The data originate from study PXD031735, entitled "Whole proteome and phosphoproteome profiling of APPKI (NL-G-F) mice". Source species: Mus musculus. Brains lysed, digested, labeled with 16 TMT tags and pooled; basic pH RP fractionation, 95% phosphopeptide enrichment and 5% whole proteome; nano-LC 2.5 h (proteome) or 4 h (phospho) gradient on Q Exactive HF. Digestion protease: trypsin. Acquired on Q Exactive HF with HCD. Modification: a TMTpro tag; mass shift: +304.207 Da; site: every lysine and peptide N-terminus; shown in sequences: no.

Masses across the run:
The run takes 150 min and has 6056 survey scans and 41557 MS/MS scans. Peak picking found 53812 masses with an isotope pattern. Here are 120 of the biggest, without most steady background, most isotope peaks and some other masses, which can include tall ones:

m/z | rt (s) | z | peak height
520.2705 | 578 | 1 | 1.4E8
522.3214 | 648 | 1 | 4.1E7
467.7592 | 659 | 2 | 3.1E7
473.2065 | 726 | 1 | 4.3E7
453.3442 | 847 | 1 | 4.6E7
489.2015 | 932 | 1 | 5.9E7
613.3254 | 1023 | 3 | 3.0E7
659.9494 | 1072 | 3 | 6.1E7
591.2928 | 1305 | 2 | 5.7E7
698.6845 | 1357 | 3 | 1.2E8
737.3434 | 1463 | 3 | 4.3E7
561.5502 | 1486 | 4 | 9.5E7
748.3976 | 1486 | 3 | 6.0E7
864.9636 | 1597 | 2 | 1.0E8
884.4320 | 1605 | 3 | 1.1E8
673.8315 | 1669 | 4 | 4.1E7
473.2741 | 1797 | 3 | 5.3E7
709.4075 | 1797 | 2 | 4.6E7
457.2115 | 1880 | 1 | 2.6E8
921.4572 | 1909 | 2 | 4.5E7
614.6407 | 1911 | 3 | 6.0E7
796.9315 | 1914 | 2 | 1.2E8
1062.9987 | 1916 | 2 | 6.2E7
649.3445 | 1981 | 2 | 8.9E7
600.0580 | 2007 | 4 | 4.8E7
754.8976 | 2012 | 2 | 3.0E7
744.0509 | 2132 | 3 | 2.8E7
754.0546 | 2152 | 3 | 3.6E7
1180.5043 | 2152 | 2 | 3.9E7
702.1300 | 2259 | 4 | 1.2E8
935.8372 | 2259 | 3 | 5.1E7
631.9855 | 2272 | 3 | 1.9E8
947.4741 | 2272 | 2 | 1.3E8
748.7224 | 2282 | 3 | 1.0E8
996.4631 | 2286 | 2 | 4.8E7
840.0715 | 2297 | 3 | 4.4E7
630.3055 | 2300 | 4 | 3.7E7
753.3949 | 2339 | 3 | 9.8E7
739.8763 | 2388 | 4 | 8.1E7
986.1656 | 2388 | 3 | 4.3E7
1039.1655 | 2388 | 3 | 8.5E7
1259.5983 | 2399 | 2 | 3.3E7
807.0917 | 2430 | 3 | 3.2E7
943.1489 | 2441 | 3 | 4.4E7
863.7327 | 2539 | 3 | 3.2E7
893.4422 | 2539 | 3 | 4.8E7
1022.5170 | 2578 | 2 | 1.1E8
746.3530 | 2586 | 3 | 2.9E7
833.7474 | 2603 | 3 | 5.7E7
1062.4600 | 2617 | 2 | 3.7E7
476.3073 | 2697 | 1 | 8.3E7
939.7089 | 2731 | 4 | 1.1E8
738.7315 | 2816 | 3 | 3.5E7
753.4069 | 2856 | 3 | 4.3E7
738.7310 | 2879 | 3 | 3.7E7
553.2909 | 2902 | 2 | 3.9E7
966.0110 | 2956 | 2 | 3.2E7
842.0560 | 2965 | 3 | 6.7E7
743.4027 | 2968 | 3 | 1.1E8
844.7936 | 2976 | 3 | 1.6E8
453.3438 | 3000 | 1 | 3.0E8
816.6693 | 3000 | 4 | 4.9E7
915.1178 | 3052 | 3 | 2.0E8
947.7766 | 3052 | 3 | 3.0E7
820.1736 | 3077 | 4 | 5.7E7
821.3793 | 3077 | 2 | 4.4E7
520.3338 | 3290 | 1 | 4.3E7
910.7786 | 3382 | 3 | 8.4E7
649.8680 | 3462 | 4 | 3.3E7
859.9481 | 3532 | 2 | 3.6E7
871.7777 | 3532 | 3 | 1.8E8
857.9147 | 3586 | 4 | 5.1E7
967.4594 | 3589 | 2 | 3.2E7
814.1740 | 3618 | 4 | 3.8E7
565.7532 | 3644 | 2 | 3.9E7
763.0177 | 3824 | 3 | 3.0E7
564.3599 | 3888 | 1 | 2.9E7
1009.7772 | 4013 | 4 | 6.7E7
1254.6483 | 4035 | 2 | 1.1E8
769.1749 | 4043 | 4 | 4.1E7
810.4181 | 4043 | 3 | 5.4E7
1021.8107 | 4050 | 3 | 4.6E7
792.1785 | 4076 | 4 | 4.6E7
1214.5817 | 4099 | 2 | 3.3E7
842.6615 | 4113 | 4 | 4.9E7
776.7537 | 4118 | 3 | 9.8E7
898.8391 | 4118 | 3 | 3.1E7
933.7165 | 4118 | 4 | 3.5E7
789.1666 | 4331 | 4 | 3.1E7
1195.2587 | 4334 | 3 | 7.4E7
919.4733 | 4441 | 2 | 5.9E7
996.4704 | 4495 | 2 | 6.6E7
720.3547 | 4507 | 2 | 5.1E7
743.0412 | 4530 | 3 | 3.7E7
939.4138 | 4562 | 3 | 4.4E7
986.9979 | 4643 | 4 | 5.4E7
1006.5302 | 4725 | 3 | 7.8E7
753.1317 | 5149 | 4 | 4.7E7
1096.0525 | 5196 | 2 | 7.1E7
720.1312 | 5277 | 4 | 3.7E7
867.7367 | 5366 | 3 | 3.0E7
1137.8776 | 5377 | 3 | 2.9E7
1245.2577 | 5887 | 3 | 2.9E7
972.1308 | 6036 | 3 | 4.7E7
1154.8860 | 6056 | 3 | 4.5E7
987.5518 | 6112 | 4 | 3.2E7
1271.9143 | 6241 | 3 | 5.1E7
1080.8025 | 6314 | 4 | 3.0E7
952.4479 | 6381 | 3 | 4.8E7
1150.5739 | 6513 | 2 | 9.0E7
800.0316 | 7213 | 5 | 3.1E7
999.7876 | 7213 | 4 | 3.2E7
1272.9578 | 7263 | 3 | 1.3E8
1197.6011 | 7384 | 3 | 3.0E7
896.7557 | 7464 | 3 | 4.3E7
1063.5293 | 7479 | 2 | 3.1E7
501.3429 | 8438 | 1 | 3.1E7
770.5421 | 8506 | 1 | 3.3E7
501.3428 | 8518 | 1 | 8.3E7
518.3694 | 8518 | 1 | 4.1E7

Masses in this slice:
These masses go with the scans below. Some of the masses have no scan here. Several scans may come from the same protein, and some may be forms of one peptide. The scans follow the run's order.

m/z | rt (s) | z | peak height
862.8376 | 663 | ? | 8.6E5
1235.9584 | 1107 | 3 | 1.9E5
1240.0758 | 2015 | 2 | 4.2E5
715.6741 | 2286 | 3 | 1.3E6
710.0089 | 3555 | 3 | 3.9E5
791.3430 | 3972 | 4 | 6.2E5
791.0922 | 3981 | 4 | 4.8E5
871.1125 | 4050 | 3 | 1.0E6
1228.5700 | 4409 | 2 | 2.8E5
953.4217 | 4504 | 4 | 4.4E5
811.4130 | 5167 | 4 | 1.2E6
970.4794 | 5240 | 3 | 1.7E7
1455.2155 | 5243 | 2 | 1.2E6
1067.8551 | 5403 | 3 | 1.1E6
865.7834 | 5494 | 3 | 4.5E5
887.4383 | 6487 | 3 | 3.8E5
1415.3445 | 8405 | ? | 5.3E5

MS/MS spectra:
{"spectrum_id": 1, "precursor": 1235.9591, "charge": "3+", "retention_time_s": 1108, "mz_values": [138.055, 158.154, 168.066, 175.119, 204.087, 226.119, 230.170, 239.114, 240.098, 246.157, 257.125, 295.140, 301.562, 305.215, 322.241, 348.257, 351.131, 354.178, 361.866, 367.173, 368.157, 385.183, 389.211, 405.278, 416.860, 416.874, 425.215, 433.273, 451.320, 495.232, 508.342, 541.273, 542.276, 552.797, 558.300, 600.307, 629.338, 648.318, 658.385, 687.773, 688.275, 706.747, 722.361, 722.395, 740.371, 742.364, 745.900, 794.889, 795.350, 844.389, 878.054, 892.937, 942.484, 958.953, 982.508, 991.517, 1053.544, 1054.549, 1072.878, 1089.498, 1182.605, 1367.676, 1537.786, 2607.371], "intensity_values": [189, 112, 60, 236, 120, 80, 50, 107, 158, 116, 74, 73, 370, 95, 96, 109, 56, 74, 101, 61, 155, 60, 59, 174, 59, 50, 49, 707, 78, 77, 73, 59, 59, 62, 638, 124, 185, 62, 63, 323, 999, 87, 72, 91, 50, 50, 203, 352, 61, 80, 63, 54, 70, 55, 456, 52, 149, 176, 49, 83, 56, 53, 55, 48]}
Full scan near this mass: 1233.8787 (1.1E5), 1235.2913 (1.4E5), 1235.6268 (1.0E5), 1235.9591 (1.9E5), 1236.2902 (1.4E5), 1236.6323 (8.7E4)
Candidates:
1. QPQTQQQQQQQQQQQGLGQQ[Deamidated]APQQAPSQAR picked at isotope +1 (fair)
2. QPQTQQQQQQQQQQQGLGQ[Deamidated]QAPQQAPSQAR picked at isotope +1 (speculative)
Annotation, taking the likeliest candidate: 175.119 y1; 246.157 y2; 305.215 whole tag; 354.178 internal-PQQ; 385.183 internal-QQQ; 405.278 a1; 425.215 internal-APQQ; 433.273 b1; 541.273 y5-NH3; 542.276 y5-NH3 13C; 558.300 y5; 629.338 y6; 658.385 b3; 740.371 y7-NH3; 982.508 y9; 1053.544 y10; 1054.549 y10 13C; 1367.676 y13; 1537.786 y15

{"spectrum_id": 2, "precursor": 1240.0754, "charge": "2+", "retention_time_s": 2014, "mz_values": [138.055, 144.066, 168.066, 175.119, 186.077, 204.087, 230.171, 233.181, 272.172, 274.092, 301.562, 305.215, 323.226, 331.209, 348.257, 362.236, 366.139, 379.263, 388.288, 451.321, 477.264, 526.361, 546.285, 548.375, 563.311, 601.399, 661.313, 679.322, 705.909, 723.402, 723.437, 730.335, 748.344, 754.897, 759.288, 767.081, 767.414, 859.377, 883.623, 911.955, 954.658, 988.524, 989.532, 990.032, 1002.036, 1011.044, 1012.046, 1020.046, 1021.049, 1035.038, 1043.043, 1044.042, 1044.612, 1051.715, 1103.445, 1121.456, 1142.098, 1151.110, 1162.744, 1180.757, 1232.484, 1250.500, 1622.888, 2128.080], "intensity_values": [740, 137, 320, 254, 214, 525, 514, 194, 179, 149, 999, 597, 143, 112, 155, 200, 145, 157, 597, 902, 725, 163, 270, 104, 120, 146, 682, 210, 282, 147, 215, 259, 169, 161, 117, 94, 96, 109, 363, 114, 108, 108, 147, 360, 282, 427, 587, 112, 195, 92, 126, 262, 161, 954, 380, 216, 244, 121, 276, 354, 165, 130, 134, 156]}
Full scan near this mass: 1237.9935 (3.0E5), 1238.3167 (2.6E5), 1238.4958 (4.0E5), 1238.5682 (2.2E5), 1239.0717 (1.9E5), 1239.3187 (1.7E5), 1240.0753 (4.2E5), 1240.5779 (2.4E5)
Candidates:
1. GDS[Phospho]DS[Phospho]EEDEPAKK (firm)
Annotation: 305.215 whole tag; 362.236 b1; 451.321 y1; 477.264 b2; 546.285 b3-H3PO4; 601.399 internal-PAK; 661.313 b4-H3PO4; 759.288 b4; 883.623 y2; 954.658 y3; 1051.715 y4; 1162.744 y5-H2O; 1180.757 y5; 1622.888 y9-H3PO4

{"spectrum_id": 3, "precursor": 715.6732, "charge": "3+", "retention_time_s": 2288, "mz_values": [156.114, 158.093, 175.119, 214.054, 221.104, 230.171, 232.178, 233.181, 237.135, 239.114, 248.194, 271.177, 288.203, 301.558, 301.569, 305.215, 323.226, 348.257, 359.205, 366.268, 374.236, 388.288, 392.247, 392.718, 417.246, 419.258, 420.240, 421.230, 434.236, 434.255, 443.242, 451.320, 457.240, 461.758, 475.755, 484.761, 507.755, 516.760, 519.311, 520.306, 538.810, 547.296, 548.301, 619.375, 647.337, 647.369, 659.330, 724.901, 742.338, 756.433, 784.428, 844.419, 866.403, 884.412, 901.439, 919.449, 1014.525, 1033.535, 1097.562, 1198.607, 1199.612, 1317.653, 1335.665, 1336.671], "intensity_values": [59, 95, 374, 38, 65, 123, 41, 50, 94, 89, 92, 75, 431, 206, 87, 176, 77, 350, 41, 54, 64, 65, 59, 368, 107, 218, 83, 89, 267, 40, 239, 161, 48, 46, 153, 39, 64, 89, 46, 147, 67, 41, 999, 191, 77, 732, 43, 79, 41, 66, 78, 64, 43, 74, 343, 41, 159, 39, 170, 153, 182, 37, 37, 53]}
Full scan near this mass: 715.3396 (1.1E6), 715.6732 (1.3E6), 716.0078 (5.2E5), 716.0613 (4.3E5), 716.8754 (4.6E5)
Candidates:
1. NEVHTM[Oxidation]LGQS[Phospho]TEEIR picked at isotope +1 (good)
Annotation: 158.093 y1-NH3; 175.119 y1; 221.104 internal-HT-H2O; 237.135 internal-VH; 239.114 internal-HT; 271.177 y2-NH3; 288.203 y2; 305.215 whole tag; 392.718 b4^2; 417.246 y3; 419.258 b1; 434.236 b5-H2O^2; 443.242 b5^2; 507.755 b6-H2O^2; 516.760 b6^2; 520.306 a2; 548.301 b2; 619.375 a3; 647.337 y5; 647.369 b3; 756.433 a4; 784.428 b4; 844.419 y7-H3PO4; 901.439 y8-H3PO4; 1014.525 y9-H3PO4

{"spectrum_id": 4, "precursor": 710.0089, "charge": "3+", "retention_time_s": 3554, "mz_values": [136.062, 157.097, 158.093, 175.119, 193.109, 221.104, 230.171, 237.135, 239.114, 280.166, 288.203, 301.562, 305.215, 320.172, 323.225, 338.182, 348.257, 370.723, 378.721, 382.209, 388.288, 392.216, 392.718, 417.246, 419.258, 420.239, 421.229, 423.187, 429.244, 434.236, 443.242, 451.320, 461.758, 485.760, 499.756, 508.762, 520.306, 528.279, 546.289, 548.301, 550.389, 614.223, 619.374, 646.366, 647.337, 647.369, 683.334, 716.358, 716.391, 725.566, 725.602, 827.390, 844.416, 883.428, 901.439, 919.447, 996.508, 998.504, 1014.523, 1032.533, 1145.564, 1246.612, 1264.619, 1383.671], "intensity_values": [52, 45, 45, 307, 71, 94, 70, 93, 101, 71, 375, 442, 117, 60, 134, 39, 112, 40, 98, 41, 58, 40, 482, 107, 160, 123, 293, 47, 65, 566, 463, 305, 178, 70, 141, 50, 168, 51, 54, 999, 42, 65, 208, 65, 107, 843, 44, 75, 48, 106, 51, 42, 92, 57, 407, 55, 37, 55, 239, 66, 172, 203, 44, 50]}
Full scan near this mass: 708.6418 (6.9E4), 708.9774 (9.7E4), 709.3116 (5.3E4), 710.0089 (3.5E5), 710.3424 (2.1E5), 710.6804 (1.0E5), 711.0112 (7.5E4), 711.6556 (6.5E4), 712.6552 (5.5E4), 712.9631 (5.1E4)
Candidates:
1. NEVHTMLGQS[Phospho]TEEIR (good)
2. NEVHTMLGQST[Phospho]EEIR (speculative)
Annotation, taking the likeliest candidate: 158.093 y1-NH3; 175.119 y1; 221.104 internal-HT-H2O; 237.135 internal-VH; 239.114 internal-HT; 288.203 y2; 305.215 whole tag; 320.172 internal-VHT-H2O; 338.182 internal-VHT; 392.718 b4^2; 417.246 y3; 419.258 b1; 434.236 b5-H2O^2; 443.242 b5^2; 499.756 b6-H2O^2; 508.762 b6^2; 520.306 a2; 528.279 y4-H2O; 546.289 y4; 548.301 b2; 619.374 a3; 647.337 y5; 647.369 b3; 716.358 y6-H3PO4; 844.416 y7-H3PO4; 901.439 y8-H3PO4; 998.504 b6-H2O; 1014.523 y9-H3PO4; 1145.564 y10-H3PO4; 1246.612 y11-H3PO4; 1383.671 y12-H3PO4

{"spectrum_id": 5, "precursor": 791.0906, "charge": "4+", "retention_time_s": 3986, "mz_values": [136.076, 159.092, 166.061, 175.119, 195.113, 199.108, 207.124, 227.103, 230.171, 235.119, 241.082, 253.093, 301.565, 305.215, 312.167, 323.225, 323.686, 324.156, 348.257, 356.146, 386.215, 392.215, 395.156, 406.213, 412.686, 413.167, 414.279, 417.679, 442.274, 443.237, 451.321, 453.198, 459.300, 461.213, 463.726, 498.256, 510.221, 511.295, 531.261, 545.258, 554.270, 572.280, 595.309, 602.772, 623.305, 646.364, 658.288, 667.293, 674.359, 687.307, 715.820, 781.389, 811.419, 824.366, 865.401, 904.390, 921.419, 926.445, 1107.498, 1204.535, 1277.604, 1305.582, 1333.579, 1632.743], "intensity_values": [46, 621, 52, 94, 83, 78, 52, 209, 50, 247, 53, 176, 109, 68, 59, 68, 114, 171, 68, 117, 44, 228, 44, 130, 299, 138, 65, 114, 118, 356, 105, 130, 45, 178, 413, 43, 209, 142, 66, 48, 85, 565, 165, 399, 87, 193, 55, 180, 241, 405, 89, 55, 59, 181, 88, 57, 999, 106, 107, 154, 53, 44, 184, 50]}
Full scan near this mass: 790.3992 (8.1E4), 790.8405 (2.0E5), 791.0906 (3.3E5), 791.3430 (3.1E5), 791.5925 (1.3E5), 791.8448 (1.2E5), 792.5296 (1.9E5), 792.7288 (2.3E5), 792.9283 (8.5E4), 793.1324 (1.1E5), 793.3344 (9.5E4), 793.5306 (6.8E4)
Candidates:
1. HS[Phospho]YHDYDEPPEEGLWPHDEGGPGR picked at isotope +1 (firm)
Annotation: 136.076 imm(Y); 159.092 imm(W); 175.119 y1; 195.113 internal-PP; 199.108 internal-EP-CO; 207.124 internal-PH-CO; 227.103 internal-EP; 235.119 internal-PH; 253.093 internal-HD; 305.215 whole tag; 312.167 y3-NH3; 324.156 internal-EPP; 356.146 internal-PEE; 386.215 y4; 406.213 b4-H3PO4^2; 412.686 y8^2; 413.167 internal-PEEG; 414.279 a1; 442.274 b1; 443.237 y5; 453.198 internal-EPPE; 461.213 y9^2; 463.726 b5-H3PO4^2; 510.221 internal-PPEEG; 511.295 b2-H3PO4; 545.258 b6-H3PO4^2; 554.270 y6-H2O; 572.280 y6; 602.772 b7-H3PO4^2; 623.305 internal-PPEEGL; 667.293 b8-H3PO4^2; 674.359 b3-H3PO4; 687.307 y7; 715.820 b9-H3PO4^2; 811.419 b4-H3PO4; 824.366 y8; 865.401 y16^2; 904.390 y9-NH3; 921.419 y9; 926.445 b5-H3PO4; 1107.498 y10; 1204.535 b7-H3PO4; 1277.604 y12; 1333.579 b8-H3PO4; 1632.743 y15

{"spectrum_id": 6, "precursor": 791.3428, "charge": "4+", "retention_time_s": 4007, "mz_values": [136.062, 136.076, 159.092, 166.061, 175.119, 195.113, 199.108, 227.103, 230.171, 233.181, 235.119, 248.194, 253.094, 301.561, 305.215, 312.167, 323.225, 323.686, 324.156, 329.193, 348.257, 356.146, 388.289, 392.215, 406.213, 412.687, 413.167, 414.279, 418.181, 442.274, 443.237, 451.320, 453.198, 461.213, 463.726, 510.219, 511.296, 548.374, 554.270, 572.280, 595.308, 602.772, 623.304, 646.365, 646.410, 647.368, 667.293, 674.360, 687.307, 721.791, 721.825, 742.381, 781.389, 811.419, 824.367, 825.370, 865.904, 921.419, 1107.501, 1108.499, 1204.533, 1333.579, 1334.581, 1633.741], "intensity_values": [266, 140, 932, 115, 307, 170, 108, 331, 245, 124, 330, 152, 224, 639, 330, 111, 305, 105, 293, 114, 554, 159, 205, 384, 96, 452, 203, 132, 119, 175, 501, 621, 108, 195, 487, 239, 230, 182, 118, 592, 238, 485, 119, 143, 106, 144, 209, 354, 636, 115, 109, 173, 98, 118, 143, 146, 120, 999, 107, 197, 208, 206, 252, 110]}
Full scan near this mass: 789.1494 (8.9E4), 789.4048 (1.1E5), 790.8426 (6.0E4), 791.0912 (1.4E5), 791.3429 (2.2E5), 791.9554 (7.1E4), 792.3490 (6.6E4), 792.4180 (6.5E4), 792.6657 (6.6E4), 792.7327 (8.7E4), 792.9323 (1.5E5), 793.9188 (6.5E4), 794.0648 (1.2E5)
Candidates:
1. HS[Phospho]YHDYDEPPEEGLWPHDEGGPGR picked at isotope +2 (firm)
Annotation: 136.076 imm(Y); 159.092 imm(W); 175.119 y1; 195.113 internal-PP; 199.108 internal-EP-CO; 227.103 internal-EP; 235.119 internal-PH; 253.094 internal-HD; 305.215 whole tag; 312.167 y3-NH3; 324.156 internal-EPP; 329.193 y3; 356.146 internal-PEE; 406.213 b4-H3PO4^2; 412.687 y8^2; 413.167 internal-PEEG; 414.279 a1; 442.274 b1; 443.237 y5; 453.198 internal-EPPE; 461.213 y9^2; 463.726 b5-H3PO4^2; 510.219 internal-PPEEG; 511.296 b2-H3PO4; 554.270 y6-H2O; 572.280 y6; 602.772 b7-H3PO4^2; 623.304 internal-PPEEGL; 667.293 b8-H3PO4^2; 674.360 b3-H3PO4; 687.307 y7; 811.419 b4-H3PO4; 824.367 y8; 825.370 y8 13C; 921.419 y9; 1107.501 y10; 1108.499 y10 13C; 1204.533 b7-H3PO4; 1333.579 b8-H3PO4; 1334.581 b8-H3PO4 13C

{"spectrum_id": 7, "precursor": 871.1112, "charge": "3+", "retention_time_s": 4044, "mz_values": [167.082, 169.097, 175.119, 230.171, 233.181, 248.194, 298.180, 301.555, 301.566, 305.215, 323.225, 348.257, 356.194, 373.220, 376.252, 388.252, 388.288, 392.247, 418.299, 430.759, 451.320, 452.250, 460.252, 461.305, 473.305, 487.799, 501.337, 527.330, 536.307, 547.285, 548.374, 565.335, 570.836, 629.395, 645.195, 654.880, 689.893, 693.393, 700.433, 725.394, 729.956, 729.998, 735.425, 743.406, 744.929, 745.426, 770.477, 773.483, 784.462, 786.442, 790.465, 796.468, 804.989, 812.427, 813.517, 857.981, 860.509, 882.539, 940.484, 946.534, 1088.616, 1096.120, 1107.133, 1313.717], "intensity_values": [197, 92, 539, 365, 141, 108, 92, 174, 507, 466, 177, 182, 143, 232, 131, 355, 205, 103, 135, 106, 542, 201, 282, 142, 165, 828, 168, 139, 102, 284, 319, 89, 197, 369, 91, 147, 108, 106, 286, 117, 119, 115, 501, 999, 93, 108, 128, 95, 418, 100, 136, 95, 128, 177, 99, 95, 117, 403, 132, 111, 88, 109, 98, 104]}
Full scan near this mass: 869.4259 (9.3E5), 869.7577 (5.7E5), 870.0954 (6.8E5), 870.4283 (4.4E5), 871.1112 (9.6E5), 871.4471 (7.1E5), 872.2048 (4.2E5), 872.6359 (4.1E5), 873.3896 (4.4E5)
Candidates:
1. M[Oxidation]LQALS[Phospho]PKQS[Phospho]PVSSPTR (firm)
Annotation: 175.119 y1; 305.215 whole tag; 356.194 y3-NH3; 373.220 y3; 452.250 b1; 460.252 y4; 501.337 b2-CH4SO; 547.285 y5; 565.335 b2; 629.395 b3-CH4SO; 693.393 b3; 700.433 b4-CH4SO; 725.394 y7-H2O; 735.425 y11-H3PO4^2; 743.406 y7; 812.427 y8-H3PO4; 813.517 b5-CH4SO; 940.484 y9-H3PO4; 946.534 b6-H3PO4

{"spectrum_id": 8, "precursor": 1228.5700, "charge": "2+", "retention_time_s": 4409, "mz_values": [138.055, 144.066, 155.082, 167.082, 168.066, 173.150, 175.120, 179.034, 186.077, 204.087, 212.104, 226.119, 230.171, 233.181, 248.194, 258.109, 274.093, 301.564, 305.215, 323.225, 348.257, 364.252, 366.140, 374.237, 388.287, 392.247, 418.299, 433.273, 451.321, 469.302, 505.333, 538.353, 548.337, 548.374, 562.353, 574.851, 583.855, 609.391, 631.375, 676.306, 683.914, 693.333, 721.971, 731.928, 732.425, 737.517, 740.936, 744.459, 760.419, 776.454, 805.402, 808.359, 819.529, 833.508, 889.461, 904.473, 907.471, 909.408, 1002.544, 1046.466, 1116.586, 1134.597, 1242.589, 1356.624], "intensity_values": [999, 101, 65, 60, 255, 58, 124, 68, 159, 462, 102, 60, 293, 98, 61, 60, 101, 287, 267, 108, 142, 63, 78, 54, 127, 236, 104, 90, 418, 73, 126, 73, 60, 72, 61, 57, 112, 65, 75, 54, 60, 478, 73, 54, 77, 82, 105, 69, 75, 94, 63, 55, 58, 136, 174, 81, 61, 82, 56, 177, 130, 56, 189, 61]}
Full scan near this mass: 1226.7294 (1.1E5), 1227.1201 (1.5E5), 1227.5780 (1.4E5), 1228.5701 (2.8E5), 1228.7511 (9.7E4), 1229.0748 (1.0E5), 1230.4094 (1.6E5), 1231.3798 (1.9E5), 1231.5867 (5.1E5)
Candidates:
1. SLGS[Phospho]EEINPVHTDNFQER (good)
Annotation: 175.120 y1; 305.215 whole tag; 364.252 a1; 392.247 b1; 505.333 b2; 562.353 b3; 631.375 b4-H3PO4; 676.306 y5-NH3; 693.333 y5; 760.419 b5-H3PO4; 808.359 y6; 889.461 b6-H3PO4; 909.408 y7; 1002.544 b7-H3PO4; 1046.466 y8; 1116.586 b8-H3PO4; 1242.589 y10; 1356.624 y11

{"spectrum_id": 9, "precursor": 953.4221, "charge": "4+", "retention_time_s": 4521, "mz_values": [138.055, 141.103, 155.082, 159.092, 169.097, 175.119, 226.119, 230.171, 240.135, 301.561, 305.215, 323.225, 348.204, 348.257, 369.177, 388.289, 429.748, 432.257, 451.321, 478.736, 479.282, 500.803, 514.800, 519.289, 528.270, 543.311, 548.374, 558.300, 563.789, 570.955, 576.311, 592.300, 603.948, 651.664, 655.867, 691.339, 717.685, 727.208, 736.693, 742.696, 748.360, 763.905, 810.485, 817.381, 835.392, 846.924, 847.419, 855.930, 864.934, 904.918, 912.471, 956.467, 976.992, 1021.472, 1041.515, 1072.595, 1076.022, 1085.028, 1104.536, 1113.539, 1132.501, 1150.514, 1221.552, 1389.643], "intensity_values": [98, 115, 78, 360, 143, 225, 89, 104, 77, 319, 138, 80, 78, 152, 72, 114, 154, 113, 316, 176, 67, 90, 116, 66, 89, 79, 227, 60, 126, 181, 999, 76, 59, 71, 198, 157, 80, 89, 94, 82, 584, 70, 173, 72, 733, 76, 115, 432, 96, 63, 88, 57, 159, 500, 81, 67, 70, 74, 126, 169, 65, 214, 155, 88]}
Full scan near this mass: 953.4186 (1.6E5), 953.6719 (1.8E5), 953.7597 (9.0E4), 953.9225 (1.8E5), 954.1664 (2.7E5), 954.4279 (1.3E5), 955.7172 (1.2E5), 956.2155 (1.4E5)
Candidates:
1. RGS[Phospho]RDVAGPQSES[Phospho]DLEESGPAAEWSGDGSGSLR (fair)
2. RGS[Phospho]RDVAGPQSESDLEES[Phospho]GPAAEWSGDGSGSLR (speculative)
3. RGS[Phospho]RDVAGPQS[Phospho]ESDLEESGPAAEWSGDGSGSLR (speculative)
Annotation, taking the likeliest candidate: 141.103 internal-PA-CO; 155.082 internal-GP; 159.092 imm(W); 169.097 internal-PA; 175.119 y1; 226.119 internal-PQ; 240.135 internal-PAA; 305.215 whole tag; 369.177 internal-PAAE; 429.748 b5-H3PO4^2; 432.257 y4; 478.736 b5^2; 479.282 b6-H3PO4^2; 514.800 b7-H3PO4^2; 519.289 y5; 528.270 b6^2; 543.311 b8-H3PO4^2; 558.300 y6-H2O; 563.789 b7^2; 576.311 y6; 592.300 b8^2; 655.867 b10-H3PO4^2; 691.339 y7; 748.360 y8; 763.905 b12-H3PO4^2; 817.381 y9-H2O; 835.392 y9; 904.918 b14-H3PO4^2; 956.467 b5; 1021.472 y10; 1132.501 y11-H2O; 1150.514 y11; 1221.552 y12; 1389.643 y14

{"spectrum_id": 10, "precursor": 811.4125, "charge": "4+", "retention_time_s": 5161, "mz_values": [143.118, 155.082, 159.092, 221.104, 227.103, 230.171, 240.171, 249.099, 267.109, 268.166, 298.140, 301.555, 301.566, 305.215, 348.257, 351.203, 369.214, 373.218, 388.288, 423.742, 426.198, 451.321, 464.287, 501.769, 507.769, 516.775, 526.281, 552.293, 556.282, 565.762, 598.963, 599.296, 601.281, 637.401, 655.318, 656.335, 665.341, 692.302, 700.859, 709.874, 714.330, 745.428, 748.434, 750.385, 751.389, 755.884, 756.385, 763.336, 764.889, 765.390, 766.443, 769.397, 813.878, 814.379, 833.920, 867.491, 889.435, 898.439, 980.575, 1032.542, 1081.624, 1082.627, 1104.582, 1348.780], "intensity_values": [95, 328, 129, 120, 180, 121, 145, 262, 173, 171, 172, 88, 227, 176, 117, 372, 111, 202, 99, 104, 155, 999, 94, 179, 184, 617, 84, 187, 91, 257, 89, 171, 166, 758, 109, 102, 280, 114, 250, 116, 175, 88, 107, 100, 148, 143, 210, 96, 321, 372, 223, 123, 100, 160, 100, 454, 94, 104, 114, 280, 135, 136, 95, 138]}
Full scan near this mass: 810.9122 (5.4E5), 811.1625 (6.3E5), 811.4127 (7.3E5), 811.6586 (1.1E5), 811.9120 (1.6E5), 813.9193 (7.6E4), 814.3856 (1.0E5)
Candidates:
1. RQS[Phospho]STADAPEAQHEPGITITEWK picked at isotope +2 (good)
Annotation: 155.082 internal-PG; 159.092 imm(W); 227.103 internal-PE; 249.099 internal-HE-H2O; 267.109 internal-HE; 268.166 internal-PGI; 298.140 internal-APE; 305.215 whole tag; 369.214 internal-PGIT; 373.218 b4-H3PO4^2; 423.742 b5-H3PO4^2; 426.198 internal-PEAQ; 451.321 y1; 516.775 b7-H3PO4^2; 552.293 b8-H3PO4^2; 565.762 b7^2; 601.281 b8^2; 637.401 y2; 665.341 b10-H3PO4^2; 692.302 internal-PEAQHE; 700.859 b11-H3PO4^2; 714.330 b10^2; 745.428 b4-H3PO4; 748.434 y3-H2O; 764.889 b12-H3PO4^2; 765.390 b12-H3PO4^2 13C; 766.443 y3; 813.878 b12^2; 814.379 b12^2 13C; 867.491 y4; 980.575 y5; 1032.542 b7-H3PO4; 1081.624 y6; 1082.627 y6 13C; 1348.780 y9

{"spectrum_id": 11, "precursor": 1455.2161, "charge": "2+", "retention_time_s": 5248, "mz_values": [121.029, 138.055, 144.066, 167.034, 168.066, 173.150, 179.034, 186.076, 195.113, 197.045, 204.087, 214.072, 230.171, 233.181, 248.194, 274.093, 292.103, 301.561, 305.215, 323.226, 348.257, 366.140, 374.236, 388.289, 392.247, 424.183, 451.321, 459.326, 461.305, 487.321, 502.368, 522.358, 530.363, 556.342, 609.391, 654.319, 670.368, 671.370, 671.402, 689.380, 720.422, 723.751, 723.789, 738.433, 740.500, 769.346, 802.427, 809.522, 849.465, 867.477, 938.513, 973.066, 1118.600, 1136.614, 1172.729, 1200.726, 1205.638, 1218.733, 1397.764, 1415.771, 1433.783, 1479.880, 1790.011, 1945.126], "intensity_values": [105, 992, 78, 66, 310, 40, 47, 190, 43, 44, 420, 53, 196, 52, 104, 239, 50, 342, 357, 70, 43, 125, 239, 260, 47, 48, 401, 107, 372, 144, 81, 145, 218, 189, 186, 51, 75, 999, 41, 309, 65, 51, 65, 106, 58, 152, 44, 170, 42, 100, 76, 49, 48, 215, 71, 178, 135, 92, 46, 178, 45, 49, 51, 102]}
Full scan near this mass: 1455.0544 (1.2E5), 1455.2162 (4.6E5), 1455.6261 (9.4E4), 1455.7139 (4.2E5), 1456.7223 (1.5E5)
Candidates:
1. S[Phospho]LS[Phospho]DPKPLS[Phospho]PTAEESAK (good)
Annotation: 305.215 whole tag; 451.321 y1; 487.321 b2-H3PO4; 522.358 y2; 609.391 y3; 654.319 b3-H3PO4; 720.422 y4-H2O; 738.433 y4; 740.500 internal-PKPL; 769.346 b4-H3PO4; 849.465 y5-H2O; 867.477 y5; 938.513 y6; 973.066 y13-H3PO4^2; 1118.600 y8-H2O; 1136.614 y8; 1205.638 y9-H3PO4; 1415.771 y11-H3PO4; 1945.126 y13-H3PO4

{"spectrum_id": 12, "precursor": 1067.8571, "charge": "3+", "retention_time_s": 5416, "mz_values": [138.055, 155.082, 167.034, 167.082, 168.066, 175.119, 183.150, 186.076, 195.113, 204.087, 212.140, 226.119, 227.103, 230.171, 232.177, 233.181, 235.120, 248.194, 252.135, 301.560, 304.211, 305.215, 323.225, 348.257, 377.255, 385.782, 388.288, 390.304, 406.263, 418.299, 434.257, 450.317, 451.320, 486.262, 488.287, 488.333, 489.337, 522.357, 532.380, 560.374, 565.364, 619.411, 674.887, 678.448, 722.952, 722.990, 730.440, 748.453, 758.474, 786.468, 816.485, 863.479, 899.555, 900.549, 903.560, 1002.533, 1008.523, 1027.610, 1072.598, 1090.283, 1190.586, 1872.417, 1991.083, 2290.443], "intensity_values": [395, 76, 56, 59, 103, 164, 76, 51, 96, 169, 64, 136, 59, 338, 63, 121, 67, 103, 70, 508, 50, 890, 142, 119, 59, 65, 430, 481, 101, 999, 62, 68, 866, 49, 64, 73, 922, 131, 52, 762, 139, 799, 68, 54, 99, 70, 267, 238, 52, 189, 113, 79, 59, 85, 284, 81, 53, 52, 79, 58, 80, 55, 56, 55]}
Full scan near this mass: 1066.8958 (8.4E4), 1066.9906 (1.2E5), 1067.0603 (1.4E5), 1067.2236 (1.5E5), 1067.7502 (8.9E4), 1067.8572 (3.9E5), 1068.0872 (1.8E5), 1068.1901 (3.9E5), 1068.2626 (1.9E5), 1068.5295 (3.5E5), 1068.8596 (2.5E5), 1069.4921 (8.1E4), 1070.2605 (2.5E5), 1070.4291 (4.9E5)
Candidates:
1. IAAPELQKGDS[Phospho]DS[Phospho]EEDEPAK (firm)
Annotation: 227.103 internal-PE; 305.215 whole tag; 390.304 a1; 418.299 b1; 451.320 y1; 489.337 b2; 522.357 y2; 532.380 a3; 560.374 b3; 619.411 y3; 730.440 y4-H2O; 748.453 y4; 758.474 a5; 786.468 b5; 816.485 b10^2; 863.479 y5; 899.555 b6; 900.549 internal-PELQK; 1027.610 b7; 1190.586 y8-H3PO4

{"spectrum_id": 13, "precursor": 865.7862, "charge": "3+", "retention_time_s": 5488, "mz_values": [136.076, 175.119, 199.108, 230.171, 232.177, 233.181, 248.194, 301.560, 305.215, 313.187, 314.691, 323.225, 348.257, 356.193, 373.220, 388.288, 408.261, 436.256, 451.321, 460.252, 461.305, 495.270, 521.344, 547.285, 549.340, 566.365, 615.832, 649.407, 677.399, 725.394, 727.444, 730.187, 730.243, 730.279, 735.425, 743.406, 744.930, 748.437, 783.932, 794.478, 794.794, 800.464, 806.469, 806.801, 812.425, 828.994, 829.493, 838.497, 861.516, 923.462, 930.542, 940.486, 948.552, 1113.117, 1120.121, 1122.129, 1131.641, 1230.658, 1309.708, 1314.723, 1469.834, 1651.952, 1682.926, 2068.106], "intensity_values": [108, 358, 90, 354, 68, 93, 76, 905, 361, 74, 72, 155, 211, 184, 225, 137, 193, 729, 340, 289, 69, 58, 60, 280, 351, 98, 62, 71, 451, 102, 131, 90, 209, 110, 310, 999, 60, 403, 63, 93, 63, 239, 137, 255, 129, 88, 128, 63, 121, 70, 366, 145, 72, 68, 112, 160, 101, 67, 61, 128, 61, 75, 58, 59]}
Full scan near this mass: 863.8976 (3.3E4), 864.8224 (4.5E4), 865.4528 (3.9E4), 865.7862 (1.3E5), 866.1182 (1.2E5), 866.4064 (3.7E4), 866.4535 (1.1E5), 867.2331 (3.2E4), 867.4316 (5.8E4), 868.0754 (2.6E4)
Compared with scan 7, the neutral mass is about 15.98 Da lighter. Shared peaks include that scan's y1, y3, y4, y5 and y7.
Candidates:
1. MLQALS[Phospho]PKQS[Phospho]PVSSPTR (firm)
Annotation: 175.119 y1; 199.108 internal-PT; 305.215 whole tag; 313.187 internal-LQA; 356.193 y3-NH3; 373.220 y3; 408.261 a1; 436.256 b1; 460.252 y4; 521.344 a2; 547.285 y5; 549.340 b2; 649.407 a3; 677.399 b3; 725.394 y7-H2O; 735.425 y11-H3PO4^2; 743.406 y7; 748.437 b4; 794.478 b9-H3PO4^2; 812.425 y8-H3PO4; 861.516 b5; 930.542 b6-H3PO4; 940.486 y9-H3PO4; 1469.834 y11-H3PO4

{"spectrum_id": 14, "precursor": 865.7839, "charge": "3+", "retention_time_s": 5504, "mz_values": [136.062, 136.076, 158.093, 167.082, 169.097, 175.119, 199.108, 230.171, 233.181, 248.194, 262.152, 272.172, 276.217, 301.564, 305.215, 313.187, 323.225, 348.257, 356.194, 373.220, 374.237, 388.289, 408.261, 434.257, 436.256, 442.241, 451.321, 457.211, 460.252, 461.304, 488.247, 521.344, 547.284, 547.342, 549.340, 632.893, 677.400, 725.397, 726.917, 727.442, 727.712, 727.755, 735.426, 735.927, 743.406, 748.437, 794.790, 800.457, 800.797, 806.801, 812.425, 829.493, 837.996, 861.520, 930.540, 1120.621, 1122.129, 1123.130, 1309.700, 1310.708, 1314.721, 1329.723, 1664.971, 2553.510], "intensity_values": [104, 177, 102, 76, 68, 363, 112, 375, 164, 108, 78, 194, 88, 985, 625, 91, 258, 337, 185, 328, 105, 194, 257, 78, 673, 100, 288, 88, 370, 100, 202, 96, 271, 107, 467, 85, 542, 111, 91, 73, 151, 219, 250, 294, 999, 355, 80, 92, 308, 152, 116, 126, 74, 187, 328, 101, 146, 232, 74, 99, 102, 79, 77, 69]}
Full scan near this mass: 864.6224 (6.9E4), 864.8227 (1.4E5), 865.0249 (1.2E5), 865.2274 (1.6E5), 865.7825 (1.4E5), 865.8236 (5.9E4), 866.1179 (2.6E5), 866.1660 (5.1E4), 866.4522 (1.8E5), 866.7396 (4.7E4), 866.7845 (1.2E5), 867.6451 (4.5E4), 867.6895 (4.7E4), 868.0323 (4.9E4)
The same precursor as scan 13 and at about the same time. Shared peaks include that scan's b3, b4, b5, y1, y3, y4, y5 and y7.
Candidates:
1. MLQALS[Phospho]PKQS[Phospho]PVSSPTR (firm)
Annotation: 158.093 y1-NH3; 175.119 y1; 199.108 internal-PT; 305.215 whole tag; 313.187 internal-LQA; 356.194 y3-NH3; 373.220 y3; 408.261 a1; 436.256 b1; 442.241 y4-H2O; 460.252 y4; 521.344 a2; 547.284 y5; 549.340 b2; 677.400 b3; 725.397 y7-H2O; 735.426 y11-H3PO4^2; 735.927 y11-H3PO4^2 13C; 743.406 y7; 748.437 b4; 812.425 y8-H3PO4; 861.520 b5; 930.540 b6-H3PO4

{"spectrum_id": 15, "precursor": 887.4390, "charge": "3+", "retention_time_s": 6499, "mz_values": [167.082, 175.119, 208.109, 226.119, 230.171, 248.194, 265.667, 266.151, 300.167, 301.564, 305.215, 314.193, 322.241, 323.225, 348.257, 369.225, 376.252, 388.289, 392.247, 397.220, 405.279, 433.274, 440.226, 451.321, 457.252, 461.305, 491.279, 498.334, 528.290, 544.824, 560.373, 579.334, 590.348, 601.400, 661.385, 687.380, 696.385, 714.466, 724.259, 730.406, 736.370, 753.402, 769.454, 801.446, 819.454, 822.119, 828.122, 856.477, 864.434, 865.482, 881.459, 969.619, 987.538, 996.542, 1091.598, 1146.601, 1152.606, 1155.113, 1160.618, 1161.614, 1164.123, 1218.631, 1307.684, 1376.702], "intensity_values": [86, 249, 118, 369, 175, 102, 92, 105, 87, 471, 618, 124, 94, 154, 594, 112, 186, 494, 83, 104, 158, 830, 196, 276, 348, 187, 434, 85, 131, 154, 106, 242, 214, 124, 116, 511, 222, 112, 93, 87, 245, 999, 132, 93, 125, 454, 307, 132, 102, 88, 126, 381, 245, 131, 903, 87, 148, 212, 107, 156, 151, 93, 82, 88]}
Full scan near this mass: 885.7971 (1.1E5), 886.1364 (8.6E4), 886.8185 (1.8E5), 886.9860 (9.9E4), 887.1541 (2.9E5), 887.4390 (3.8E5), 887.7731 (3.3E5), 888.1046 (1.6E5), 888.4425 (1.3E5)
Candidates:
1. ADVASALRS[Phospho]FS[Phospho]PLQPGAAPQGR (firm)
Annotation: 175.119 y1; 226.119 internal-PGA; 300.167 y6^2; 305.215 whole tag; 348.257 a1; 376.252 b1; 440.226 y4-NH3; 457.252 y4; 491.279 b2; 528.290 y5; 544.824 b8^2; 579.334 b9-H3PO4^2; 590.348 b3; 661.385 b4; 730.406 b5-H2O; 736.370 y8-NH3; 753.402 y8; 801.446 b6-H2O; 819.454 b6; 864.434 y9-NH3; 881.459 y9; 1091.598 y11; 1160.618 y12-H3PO4; 1307.684 y13-H3PO4

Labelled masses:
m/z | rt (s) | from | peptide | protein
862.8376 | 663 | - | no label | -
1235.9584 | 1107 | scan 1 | QPQTQQQQQQQQQQQGLGQQ[Deamidated]APQQAPSQAR picked at isotope +1 (uncertain) | Bsn
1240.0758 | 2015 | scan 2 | GDS[Phospho]DS[Phospho]EEDEPAKK | Prcc
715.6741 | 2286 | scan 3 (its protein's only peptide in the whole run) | NEVHTM[Oxidation]LGQS[Phospho]TEEIR picked at isotope +1 | Apoe (rests on one peptide)
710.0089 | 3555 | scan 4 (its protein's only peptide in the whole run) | NEVHTMLGQS[Phospho]TEEIR (site uncertain) | Apoe (rests on one peptide)
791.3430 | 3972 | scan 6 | HS[Phospho]YHDYDEPPEEGLWPHDEGGPGR picked at isotope +2 | Bsn
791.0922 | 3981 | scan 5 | HS[Phospho]YHDYDEPPEEGLWPHDEGGPGR picked at isotope +1 | Bsn
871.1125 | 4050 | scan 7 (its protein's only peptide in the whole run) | M[Oxidation]LQALS[Phospho]PKQS[Phospho]PVSSPTR | Pcyt1b (rests on one peptide)
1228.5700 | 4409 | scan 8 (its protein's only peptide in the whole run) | SLGS[Phospho]EEINPVHTDNFQER | Cx3cl1 (rests on one peptide)
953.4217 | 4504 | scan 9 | RGS[Phospho]RDVAGPQSES[Phospho]DLEESGPAAEWSGDGSGSLR (site uncertain) | Klc2
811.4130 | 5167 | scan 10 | RQS[Phospho]STADAPEAQHEPGITITEWK picked at isotope +2 | -
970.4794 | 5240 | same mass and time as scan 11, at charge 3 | S[Phospho]LS[Phospho]DPKPLS[Phospho]PTAEESAK | Bsn
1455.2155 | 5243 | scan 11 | S[Phospho]LS[Phospho]DPKPLS[Phospho]PTAEESAK | Bsn
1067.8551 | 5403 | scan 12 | IAAPELQKGDS[Phospho]DS[Phospho]EEDEPAK | Prcc
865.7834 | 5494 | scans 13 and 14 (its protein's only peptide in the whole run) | MLQALS[Phospho]PKQS[Phospho]PVSSPTR | Pcyt1b (rests on one peptide)
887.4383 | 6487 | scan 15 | ADVASALRS[Phospho]FS[Phospho]PLQPGAAPQGR | Atg9a
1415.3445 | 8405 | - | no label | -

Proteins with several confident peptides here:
- Scans 1, 5, 6 and 11: 3 peptides of Protein bassoon (Bsn, O88737). These scans cover residues 2858-2874, 3623-3646 and 3784-3813 of its 3942 residues.
- Scans 2 and 12: 2 peptides of Papillary Renal Cell carcinoma (Translocation-associated) (Prcc, Q9EQC8). These scans cover residues 147-167 of its 491 residues.